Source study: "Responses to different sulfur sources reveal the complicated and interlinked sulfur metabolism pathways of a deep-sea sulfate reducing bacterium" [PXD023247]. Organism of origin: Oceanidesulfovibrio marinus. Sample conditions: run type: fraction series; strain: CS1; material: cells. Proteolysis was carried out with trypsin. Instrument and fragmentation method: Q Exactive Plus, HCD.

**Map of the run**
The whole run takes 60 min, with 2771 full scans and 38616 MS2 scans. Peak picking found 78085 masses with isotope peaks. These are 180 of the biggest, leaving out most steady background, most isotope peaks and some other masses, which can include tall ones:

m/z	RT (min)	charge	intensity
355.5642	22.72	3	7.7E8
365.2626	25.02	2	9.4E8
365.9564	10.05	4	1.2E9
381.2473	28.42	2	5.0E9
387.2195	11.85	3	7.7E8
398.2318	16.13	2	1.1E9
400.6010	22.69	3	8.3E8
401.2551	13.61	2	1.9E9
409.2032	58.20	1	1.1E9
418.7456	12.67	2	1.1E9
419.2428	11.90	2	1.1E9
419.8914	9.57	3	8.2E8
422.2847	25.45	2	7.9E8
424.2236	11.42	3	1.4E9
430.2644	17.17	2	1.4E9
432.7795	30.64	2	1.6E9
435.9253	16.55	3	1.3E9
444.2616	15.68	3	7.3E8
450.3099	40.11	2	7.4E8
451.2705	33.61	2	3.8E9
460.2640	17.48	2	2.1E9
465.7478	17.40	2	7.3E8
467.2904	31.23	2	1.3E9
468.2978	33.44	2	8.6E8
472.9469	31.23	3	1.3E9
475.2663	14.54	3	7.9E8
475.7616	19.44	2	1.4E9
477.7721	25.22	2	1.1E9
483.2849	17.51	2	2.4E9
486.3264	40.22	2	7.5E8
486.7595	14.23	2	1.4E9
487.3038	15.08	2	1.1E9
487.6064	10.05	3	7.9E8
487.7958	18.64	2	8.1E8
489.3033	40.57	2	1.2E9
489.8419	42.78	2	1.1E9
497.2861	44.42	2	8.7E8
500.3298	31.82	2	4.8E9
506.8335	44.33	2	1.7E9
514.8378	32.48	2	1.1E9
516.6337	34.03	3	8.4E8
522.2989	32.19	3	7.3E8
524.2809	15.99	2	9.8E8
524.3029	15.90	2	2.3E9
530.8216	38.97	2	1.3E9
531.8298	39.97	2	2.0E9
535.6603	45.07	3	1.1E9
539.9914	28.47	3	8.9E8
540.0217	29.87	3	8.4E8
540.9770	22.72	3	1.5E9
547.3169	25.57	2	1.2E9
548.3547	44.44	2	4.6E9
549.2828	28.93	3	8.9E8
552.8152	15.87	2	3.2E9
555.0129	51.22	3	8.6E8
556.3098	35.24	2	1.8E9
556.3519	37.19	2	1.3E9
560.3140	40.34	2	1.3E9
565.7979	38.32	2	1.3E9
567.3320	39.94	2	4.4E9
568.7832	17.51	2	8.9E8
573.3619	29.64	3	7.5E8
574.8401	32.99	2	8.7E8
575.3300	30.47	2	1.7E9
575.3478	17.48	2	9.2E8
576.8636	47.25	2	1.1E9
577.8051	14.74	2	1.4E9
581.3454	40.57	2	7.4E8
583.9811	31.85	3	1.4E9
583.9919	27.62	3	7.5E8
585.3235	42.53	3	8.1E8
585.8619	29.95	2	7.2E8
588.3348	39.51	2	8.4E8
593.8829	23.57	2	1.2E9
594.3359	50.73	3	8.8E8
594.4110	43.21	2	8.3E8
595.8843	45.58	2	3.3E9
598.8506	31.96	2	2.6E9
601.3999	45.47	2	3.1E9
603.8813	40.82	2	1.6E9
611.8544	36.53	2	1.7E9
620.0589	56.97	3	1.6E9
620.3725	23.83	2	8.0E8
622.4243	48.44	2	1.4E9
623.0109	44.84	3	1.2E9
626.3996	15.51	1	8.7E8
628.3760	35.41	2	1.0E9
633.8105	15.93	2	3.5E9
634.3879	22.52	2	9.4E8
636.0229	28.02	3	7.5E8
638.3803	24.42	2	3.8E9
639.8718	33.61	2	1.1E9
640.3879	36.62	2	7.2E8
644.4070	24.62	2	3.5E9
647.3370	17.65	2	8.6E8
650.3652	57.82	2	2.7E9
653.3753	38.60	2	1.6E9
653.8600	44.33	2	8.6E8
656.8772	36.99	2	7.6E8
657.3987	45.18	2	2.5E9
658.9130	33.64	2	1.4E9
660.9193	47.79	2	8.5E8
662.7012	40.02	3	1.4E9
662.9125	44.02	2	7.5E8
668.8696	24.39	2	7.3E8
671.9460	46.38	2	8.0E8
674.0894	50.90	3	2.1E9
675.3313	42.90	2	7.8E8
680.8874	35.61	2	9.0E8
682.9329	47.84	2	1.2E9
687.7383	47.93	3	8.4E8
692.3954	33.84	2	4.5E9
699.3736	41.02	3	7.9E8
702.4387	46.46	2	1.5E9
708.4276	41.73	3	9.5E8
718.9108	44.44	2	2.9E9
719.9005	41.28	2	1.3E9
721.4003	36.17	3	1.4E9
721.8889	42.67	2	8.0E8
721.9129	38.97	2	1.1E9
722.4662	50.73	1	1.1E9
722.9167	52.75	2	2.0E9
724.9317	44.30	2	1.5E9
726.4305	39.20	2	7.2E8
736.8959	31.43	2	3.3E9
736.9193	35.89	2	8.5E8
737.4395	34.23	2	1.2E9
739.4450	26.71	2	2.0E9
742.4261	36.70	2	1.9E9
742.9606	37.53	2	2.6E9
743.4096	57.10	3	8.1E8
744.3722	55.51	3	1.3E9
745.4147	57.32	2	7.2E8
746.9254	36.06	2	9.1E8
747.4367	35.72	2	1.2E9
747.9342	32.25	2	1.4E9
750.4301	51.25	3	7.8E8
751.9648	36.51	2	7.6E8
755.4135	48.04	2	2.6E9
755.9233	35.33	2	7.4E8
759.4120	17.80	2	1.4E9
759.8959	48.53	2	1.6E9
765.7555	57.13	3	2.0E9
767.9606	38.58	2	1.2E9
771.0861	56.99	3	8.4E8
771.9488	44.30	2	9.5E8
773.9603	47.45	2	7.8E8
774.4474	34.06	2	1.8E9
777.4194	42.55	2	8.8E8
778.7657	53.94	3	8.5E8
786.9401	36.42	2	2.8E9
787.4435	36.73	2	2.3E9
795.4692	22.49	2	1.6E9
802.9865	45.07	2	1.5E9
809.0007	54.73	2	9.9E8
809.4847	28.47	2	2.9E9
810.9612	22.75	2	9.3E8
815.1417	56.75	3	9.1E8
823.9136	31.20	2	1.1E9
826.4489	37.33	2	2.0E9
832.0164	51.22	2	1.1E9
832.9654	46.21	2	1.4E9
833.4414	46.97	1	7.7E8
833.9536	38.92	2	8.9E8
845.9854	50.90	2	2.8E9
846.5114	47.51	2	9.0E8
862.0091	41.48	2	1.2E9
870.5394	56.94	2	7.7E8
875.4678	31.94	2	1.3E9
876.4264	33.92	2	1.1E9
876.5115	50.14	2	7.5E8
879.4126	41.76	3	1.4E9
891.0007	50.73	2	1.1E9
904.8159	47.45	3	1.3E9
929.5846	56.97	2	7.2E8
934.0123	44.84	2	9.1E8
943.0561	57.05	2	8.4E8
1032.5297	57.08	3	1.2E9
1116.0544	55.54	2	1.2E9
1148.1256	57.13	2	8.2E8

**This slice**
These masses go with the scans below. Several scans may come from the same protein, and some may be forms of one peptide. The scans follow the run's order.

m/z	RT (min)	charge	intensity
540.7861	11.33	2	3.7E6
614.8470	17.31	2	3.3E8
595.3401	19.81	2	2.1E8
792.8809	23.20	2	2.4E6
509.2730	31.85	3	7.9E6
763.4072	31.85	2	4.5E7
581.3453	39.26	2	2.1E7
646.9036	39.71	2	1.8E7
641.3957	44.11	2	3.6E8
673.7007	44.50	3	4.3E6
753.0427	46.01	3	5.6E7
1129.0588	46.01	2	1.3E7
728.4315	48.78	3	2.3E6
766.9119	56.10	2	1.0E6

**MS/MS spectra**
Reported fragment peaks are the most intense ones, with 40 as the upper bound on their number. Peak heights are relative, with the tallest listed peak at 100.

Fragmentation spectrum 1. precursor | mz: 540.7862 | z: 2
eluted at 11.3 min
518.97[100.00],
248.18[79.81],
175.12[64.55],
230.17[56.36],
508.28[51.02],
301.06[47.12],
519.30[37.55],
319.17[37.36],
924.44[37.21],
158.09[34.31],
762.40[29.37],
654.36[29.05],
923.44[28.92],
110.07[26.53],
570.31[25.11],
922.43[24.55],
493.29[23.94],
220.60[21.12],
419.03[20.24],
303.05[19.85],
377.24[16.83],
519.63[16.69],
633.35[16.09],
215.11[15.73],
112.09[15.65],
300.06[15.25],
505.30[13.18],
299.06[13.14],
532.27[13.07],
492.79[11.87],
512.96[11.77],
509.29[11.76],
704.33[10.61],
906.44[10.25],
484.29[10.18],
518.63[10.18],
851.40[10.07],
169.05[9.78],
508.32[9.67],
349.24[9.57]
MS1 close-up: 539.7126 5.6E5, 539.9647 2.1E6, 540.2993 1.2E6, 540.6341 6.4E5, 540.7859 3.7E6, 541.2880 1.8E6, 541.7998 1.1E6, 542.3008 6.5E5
Identified fragments: y1 (175.12) | y3 (319.17) | y6 (704.33) | b1 (377.24) | b2 (505.30) | b3 (633.35) | b4 (762.40) | b6 (906.44) | y1-NH3 (158.09) | y2-NH3 (215.11) | a1 (349.24) | p-NH3 2+ (532.27) | R-NH3 immonium (112.09) | whole tag (230.17)
Top candidate: (tmt)-FQQESGR (almost certain, 98%)

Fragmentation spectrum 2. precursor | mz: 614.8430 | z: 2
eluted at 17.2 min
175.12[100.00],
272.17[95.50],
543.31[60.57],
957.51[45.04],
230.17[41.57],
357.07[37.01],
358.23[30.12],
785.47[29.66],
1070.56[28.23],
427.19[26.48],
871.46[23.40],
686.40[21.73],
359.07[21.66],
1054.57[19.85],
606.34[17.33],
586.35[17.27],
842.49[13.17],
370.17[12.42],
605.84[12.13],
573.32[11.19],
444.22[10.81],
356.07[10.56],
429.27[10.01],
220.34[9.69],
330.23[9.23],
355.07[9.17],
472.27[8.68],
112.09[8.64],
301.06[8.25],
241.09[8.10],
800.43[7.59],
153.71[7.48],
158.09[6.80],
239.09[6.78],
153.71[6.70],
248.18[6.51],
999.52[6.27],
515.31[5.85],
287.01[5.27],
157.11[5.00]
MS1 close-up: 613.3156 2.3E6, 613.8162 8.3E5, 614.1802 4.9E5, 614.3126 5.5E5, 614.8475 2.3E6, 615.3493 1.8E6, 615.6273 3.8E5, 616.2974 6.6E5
Identified fragments: y1 (175.12) | y4 (444.22) | y8 (800.43) | y9 (871.46) | b1 (358.23) | b2 (429.27) | b4 (573.32) | b5 (686.40) | b6 (785.47) | b7 (842.49) | b9 (1054.57) | y1-H2O (157.11) | y1-NH3 (158.09) | y3-NH3 (370.17) | y4-NH3 (427.19) | a1 (330.23) | p-H2O 2+ (605.84) | p-NH3 2+ (606.34) | R-NH3 immonium (112.09) | whole tag (230.17)
Top candidate: (tmt)-QAGSLVGPDR (highly likely, 90%)

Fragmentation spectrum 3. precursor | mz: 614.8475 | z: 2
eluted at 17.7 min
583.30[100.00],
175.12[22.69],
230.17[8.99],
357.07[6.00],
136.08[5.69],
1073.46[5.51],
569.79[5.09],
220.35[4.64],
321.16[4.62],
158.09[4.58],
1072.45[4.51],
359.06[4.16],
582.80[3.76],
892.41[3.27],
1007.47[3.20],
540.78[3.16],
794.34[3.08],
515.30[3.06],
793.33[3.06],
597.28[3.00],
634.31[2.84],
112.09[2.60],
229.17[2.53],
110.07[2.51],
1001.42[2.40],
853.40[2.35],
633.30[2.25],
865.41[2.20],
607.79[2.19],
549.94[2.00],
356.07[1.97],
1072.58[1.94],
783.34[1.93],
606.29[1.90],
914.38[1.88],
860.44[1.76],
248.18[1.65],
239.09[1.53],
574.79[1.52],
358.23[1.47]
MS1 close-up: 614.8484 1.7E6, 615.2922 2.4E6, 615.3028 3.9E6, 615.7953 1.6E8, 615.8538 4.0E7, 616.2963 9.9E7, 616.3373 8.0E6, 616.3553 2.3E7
Identified fragments: y1 (175.12) | b1 (358.23) | y1-NH3 (158.09) | R-NH3 immonium (112.09) | whole tag (230.17)
Top candidate: (tmt)-QAGSLVGPDR (about even, 60%)
Further peaks fit a co-eluting peptide: (tmt)-SMGEC(cam)VYR, 2+, precursor 615.79. Ions: y4 (597.28) | b4 (634.31) | y6 (783.34) | b5 (794.34) | y7 (914.38)

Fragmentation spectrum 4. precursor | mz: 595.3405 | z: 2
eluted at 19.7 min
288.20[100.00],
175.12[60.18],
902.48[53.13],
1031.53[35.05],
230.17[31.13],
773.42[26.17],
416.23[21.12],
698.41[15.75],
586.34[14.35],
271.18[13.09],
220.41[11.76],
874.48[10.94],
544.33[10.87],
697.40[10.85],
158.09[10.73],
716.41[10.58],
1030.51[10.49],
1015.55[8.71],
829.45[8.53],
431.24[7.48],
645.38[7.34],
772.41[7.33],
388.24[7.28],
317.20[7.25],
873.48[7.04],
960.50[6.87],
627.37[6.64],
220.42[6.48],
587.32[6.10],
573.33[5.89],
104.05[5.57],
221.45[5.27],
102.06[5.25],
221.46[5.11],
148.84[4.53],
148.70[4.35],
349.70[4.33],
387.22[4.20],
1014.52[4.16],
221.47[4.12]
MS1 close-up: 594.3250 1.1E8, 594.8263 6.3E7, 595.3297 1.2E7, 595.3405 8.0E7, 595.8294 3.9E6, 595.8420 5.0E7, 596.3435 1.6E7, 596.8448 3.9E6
Identified fragments: y1 (175.12) | y2 (288.20) | y8 (873.48) | b1 (317.20) | b2 (431.24) | b3 (544.33) | b4 (645.38) | b5 (716.41) | b7 (902.48) | b8 (1015.55) | y1-NH3 (158.09) | y2-NH3 (271.18) | b4-H2O (627.37) | b5-H2O (698.41) | a7 (874.48) | p-H2O 2+ (586.34) | E immonium (102.06) | whole tag (230.17)
Top candidate: (tmt)-SNLTAGEIR (almost certain, 99%)

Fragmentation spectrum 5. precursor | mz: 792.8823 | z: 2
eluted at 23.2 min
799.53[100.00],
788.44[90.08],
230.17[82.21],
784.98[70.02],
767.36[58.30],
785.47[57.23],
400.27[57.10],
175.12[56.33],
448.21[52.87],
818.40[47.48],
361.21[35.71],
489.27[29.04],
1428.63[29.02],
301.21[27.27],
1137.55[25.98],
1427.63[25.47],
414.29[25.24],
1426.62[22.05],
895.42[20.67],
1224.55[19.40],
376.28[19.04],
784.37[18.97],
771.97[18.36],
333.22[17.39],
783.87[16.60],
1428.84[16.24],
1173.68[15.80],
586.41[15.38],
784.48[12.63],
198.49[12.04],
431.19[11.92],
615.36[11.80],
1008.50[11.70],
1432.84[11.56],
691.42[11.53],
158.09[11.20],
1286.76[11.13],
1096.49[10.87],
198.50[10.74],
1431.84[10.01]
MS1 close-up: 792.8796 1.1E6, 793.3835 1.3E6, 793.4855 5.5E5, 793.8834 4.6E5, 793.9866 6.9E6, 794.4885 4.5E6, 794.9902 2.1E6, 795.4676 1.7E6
Identified fragments: y1 (175.12) | y4 (448.21) | y7 (818.40) | y9 (1096.49) | b1 (361.21) | b2 (489.27) | b4 (767.36) | b5 (895.42) | b6 (1008.50) | b7 (1137.55) | y1-NH3 (158.09) | y4-NH3 (431.19) | a1 (333.22) | p-H2O 2+ (783.87) | p-NH3 2+ (784.37) | whole tag (230.17)
Top candidate: (tmt)-MQYDQLESGER (almost certain, 99%)

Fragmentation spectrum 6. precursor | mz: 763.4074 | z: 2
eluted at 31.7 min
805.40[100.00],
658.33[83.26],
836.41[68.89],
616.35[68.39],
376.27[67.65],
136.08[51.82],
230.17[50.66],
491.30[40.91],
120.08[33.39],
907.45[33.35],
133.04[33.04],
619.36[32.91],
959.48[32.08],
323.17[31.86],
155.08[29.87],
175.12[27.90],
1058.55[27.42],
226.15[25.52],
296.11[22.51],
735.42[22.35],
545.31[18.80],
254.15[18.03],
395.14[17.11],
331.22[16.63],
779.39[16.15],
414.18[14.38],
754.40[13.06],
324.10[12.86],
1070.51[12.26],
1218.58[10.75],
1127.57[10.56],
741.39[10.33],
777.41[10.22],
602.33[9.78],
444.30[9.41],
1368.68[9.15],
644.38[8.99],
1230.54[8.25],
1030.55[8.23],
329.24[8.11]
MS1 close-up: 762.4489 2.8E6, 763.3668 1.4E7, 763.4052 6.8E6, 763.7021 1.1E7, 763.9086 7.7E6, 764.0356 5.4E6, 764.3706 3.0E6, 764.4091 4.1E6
Identified fragments: y1 (175.12) | b1 (331.22) | b2 (444.30) | b4 (644.38) | p-H2O 2+ (754.40) | F immonium (120.08) | whole tag (230.17)
Top candidate: (tmt)-TLAETASTFAER (more likely than not, 70%)

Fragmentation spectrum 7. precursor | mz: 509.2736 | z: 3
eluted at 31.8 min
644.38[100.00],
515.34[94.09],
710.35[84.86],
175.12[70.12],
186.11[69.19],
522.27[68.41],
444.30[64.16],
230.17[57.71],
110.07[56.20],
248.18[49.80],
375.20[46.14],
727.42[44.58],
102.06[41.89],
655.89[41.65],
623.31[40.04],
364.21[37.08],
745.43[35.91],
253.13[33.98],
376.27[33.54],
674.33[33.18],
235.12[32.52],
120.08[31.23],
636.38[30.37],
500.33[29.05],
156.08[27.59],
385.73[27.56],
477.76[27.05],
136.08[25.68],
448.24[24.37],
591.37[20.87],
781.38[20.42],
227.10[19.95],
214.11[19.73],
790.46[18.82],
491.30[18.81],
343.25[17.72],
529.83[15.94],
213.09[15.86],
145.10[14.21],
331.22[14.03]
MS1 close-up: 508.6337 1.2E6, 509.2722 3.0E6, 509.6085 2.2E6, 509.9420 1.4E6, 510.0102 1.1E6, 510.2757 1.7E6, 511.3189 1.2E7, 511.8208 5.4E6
Identified fragments: y1 (175.12) | y3 (375.20) | y4 (522.27) | y5 (623.31) | y6 (710.35) | y7 (781.38) | b1 (331.22) | b2 (444.30) | b3 (515.34) | b4 (644.38) | b5 (745.43) | b5-H2O (727.42) | E immonium (102.06) | F immonium (120.08) | whole tag (230.17)
Top candidate: (tmt)-TLAETASTFAER (almost certain, 99%)

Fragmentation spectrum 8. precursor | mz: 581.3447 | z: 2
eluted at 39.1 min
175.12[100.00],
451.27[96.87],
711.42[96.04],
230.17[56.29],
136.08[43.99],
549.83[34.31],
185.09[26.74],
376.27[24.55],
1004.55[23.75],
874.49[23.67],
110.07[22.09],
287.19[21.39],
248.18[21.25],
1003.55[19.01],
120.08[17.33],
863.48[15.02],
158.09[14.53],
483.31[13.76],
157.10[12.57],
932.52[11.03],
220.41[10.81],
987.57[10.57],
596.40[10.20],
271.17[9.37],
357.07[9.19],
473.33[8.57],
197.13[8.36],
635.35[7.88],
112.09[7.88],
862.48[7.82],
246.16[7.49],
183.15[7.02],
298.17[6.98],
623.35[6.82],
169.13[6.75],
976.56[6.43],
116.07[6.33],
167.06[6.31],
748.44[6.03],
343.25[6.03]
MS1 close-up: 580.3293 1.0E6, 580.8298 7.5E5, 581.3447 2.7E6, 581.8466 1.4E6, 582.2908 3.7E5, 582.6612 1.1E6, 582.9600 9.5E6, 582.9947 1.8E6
Identified fragments: y1 (175.12) | y3 (451.27) | b1 (287.19) | b3 (483.31) | b4 (596.40) | b5 (711.42) | b6 (874.49) | b7 (987.57) | y1-NH3 (158.09) | y2-NH3 (271.17) | int(PV-CO) (169.13) | int(PV) (197.13) | R-NH3 immonium (112.09) | Y immonium (136.08) | whole tag (230.17)
Top candidate: (tmt)-GPVLDYLR (highly likely, 85%)

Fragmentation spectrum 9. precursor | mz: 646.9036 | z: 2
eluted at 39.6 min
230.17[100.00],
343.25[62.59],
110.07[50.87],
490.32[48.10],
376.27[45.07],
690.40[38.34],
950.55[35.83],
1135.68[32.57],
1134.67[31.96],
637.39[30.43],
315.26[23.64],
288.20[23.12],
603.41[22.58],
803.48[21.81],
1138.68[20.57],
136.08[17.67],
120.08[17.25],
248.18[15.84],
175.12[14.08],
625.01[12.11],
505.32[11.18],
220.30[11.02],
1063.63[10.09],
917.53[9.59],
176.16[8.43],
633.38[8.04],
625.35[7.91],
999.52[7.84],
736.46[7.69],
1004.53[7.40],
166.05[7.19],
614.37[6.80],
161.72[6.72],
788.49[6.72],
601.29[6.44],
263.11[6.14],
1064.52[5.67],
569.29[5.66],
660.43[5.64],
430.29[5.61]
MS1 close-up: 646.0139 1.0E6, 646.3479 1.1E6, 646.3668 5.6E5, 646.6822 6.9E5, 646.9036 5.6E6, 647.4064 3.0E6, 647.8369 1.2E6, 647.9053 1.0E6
Identified fragments: y1 (376.27) | y2 (505.32) | y3 (633.38) | y4 (690.40) | y5 (803.48) | y6 (950.55) | b1 (343.25) | b2 (490.32) | b3 (603.41) | b4 (660.43) | b5 (788.49) | b6 (917.53) | a1 (315.26) | F immonium (120.08) | whole tag (230.17)
Top candidate: (tmt)-LFLGQEK(tmt) (almost certain, 99%)

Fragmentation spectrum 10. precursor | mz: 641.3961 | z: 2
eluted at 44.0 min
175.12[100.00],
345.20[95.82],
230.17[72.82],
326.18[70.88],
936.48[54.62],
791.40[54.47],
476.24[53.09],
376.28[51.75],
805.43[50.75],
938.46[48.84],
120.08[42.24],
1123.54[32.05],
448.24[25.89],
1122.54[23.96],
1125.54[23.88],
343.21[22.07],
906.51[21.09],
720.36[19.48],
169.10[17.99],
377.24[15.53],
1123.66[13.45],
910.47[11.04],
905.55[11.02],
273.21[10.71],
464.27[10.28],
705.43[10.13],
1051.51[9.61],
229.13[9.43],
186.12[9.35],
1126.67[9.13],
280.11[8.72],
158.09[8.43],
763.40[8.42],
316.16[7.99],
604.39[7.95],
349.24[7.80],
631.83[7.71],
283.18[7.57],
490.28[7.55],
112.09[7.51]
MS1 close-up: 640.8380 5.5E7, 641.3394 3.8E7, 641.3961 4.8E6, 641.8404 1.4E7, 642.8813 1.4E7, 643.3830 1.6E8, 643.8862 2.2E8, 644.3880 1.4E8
Identified fragments: y1 (376.28) | y3 (604.39) | y4 (705.43) | y6 (905.55) | b1 (377.24) | b2 (464.27) | b6 (906.51) | a1 (349.24) | F immonium (120.08) | whole tag (230.17)
Top candidate: (tmt)-FSLTLDK(tmt) (almost certain, 99%)
Further peaks fit a co-eluting peptide: (tmt)-DMPFAFPAR, 2+, precursor 640.84. Ions: y1 (175.12) | y3 (343.21) | b2 (476.24) | y4 (490.28) | b4 (720.36) | b5 (791.40) | y7 (805.43) | y8 (936.48) | b6 (938.46)

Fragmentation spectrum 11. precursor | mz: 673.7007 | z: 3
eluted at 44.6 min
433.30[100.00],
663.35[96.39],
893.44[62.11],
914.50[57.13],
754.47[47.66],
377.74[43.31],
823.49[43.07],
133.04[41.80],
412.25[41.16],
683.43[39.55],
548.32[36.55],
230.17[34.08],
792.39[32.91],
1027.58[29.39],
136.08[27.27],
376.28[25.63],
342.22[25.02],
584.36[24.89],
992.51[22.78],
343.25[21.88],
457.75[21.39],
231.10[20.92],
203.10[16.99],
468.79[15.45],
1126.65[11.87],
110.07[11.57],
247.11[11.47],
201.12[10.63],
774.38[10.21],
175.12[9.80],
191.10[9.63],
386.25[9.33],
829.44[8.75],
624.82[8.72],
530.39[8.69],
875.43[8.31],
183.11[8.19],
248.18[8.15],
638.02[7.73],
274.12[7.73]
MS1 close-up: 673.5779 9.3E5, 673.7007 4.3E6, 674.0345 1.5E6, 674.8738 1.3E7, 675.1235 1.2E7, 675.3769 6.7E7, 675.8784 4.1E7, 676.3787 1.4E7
Identified fragments: y1 (376.28) | y2 (433.30) | y3 (548.32) | y4 (663.35) | y5 (792.39) | y6 (893.44) | y7 (992.51) | b1 (343.25) | b4 (584.36) | b5 (683.43) | b6 (754.47) | b7 (914.50) | b8 (1027.58) | b9 (1126.65) | y5-H2O (774.38) | y6-H2O (875.43) | int(VT-H2O) (183.11) | int(VT) (201.12) | int(TE-CO) (203.10) | int(TE) (231.10) | int(C(cam)L) (274.12) | C(cam) immonium (133.04) | whole tag (230.17)
Top candidate: (tmt)-LPSGVAC(cam)LVTEN(deam)DGK(tmt) (almost certain, 99%)

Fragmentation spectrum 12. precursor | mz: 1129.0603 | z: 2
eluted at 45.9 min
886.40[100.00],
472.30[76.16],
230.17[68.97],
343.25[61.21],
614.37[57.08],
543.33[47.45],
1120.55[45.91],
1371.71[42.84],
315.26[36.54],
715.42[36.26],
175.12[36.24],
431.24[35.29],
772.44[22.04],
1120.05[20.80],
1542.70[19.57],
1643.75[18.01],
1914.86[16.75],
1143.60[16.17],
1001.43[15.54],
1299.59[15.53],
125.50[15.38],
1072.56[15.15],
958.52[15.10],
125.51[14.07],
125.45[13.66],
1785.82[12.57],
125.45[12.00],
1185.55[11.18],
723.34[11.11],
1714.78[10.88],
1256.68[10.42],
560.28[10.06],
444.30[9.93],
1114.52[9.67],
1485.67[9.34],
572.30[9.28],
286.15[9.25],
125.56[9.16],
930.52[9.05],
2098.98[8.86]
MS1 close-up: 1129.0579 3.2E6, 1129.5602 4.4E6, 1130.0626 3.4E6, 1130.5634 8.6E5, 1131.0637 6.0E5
Identified fragments: y1 (175.12) | y3 (431.24) | y4 (560.28) | y5 (723.34) | y6 (886.40) | y7 (1001.43) | y8 (1114.52) | y9 (1185.55) | y10 (1299.59) | y11 (1485.67) | y12 (1542.70) | y13 (1643.75) | y14 (1714.78) | y15 (1785.82) | y16 (1914.86) | b1 (343.25) | b2 (472.30) | b3 (543.33) | b4 (614.37) | b5 (715.42) | b6 (772.44) | b7 (958.52) | b8 (1072.56) | b9 (1143.60) | b10 (1256.68) | b11 (1371.71) | y2-NH3 (286.15) | a1 (315.26) | a2 (444.30) | a7 (930.52) | p-H2O 2+ (1120.05) | p-NH3 2+ (1120.55) | whole tag (230.17)
Top candidate: (tmt)-IEAATGWNALDYYEQQR (almost certain, 99%)

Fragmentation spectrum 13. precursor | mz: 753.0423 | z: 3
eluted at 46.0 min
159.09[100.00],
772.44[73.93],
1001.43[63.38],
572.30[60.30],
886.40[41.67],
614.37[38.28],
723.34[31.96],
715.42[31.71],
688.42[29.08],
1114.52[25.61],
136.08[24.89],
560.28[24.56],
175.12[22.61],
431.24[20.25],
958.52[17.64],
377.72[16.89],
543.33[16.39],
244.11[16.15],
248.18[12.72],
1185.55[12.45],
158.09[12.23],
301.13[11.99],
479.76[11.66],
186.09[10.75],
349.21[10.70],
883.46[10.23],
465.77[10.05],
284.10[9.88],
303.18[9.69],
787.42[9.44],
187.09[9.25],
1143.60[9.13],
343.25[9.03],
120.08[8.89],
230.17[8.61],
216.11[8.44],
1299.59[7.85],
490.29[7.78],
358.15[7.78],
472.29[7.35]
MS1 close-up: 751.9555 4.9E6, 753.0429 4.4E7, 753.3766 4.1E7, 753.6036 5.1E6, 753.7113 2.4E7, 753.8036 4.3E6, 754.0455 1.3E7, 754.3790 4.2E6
Same neutral mass as scan 12, at another charge and at about the same time. Shared peaks include that scan's y3, y4, y5, y6, y7, y8, y9 and y10.
Identified fragments: y1 (175.12) | y2 (303.18) | y3 (431.24) | y4 (560.28) | y5 (723.34) | y6 (886.40) | y7 (1001.43) | y8 (1114.52) | y9 (1185.55) | y10 (1299.59) | b1 (343.25) | b2 (472.29) | b3 (543.33) | b4 (614.37) | b5 (715.42) | b6 (772.44) | b7 (958.52) | b9 (1143.60) | y1-NH3 (158.09) | int(NA) (186.09) | int(GW-CO) (216.11) | int(GW) (244.11) | int(WN) (301.13) | int(GWN) (358.15) | Y immonium (136.08) | W immonium (159.09) | whole tag (230.17)
Top candidate: (tmt)-IEAATGWNALDYYEQQR (almost certain, 99%)

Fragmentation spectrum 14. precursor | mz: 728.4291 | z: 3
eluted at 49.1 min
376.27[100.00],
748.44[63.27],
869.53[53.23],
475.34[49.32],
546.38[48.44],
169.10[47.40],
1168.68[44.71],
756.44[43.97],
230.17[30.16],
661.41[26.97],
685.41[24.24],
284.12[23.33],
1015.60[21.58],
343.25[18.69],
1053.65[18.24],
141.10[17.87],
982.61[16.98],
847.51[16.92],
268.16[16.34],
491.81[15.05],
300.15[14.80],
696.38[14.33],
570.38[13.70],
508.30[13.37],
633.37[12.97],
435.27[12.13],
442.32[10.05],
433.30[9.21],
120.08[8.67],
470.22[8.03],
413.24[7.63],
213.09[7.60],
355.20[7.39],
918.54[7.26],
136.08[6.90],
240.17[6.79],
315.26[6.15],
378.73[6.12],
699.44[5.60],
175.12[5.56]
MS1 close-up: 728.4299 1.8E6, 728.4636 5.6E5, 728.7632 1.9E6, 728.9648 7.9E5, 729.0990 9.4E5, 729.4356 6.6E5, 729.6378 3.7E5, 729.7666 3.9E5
Identified fragments: y1 (376.27) | y2 (475.34) | y3 (546.38) | y4 (661.41) | y5 (748.44) | y6 (847.51) | y7 (918.54) | y8 (1015.60) | y8 2+ (508.30) | b1 (343.25) | b2 (442.32) | b3 (570.38) | b4 (685.41) | b5 (756.44) | b6 (869.53) | b7 (982.61) | b8 (1053.65) | b9 (1168.68) | a1 (315.26) | int(PA-CO) (141.10) | int(PA) (169.10) | int(DP) (213.09) | int(PAV) (268.16) | int(ADP) (284.12) | int(N(deam)AL) (300.15) | int(PAVS) (355.20) | int(N(deam)ALL) (413.24) | int(PAVSD) (470.22) | whole tag (230.17)
Top candidate: (tmt)-LVQN(deam)ALLADPAVSDAVK(tmt) (almost certain, 99%)

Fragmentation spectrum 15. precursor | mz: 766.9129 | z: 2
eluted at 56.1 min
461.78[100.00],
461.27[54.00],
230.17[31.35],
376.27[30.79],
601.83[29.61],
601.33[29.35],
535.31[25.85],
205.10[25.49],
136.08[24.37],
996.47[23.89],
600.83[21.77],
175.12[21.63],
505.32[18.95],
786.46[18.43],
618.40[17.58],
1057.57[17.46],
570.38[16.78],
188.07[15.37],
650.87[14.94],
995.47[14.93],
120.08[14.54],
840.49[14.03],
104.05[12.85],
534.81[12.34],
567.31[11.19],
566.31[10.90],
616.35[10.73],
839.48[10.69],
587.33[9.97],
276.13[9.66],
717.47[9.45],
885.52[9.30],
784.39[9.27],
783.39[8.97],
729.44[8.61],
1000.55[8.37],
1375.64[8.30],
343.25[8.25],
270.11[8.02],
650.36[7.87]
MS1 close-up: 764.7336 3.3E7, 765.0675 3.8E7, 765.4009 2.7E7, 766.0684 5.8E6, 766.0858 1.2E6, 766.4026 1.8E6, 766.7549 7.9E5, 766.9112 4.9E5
Identified fragments: y1 (205.10) | y2 (276.13) | b1 (343.25) | b4 (616.35) | b5 (729.44) | b6 (786.46) | b7 (885.52) | b8 (1000.55) | b9 (1057.57) | whole tag (230.17)
Top candidate: (tmt)-LASDLGVDGISAW (almost certain, 99%)

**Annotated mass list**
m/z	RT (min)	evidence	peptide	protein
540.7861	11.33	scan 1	(tmt)-FQQESGR	Oligoendopeptidase F (A0ABX6ND75)
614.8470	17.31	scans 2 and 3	(tmt)-QAGSLVGPDR	alaS
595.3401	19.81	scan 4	(tmt)-SNLTAGEIR	alaS
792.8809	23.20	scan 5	(tmt)-MQYDQLESGER	alaS
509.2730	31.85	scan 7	(tmt)-TLAETASTFAER	Oligoendopeptidase F (A0ABX6ND75)
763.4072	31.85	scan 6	(tmt)-TLAETASTFAER (uncertain)	Oligoendopeptidase F (A0ABX6ND75), if the peptide is right
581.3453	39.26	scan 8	(tmt)-GPVLDYLR	Oligoendopeptidase F (A0ABX6ND75)
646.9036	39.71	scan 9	(tmt)-LFLGQEK(tmt)	alaS
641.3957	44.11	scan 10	(tmt)-FSLTLDK(tmt)	alaS
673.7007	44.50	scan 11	(tmt)-LPSGVAC(cam)LVTEN(deam)DGK(tmt)	alaS
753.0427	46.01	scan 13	(tmt)-IEAATGWNALDYYEQQR	alaS
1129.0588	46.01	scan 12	(tmt)-IEAATGWNALDYYEQQR	alaS
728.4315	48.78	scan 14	(tmt)-LVQN(deam)ALLADPAVSDAVK(tmt)	Oligoendopeptidase F (A0ABX6ND75)
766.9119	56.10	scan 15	(tmt)-LASDLGVDGISAW	Oligoendopeptidase F (A0ABX6ND75)

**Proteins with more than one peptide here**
- Scans 1, 7, 8, 14 and 15: 5 peptides of Oligoendopeptidase F (E8L03_06265, A0ABX6ND75). These scans cover residues 87-93, 154-166, 276-283 and 409-437 of its 599 residues. Scan 6 may belong here too.
- Scans 2, 4, 5, 9, 10, 11, 12 and 13: 7 peptides of Alanine--tRNA ligase (alaS, A0ABX6NMT4). These scans cover residues 2-10, 51-57, 210-220, 364-370, 593-602, 704-720 and 809-823 of its 885 residues. Scan 3 may belong here too.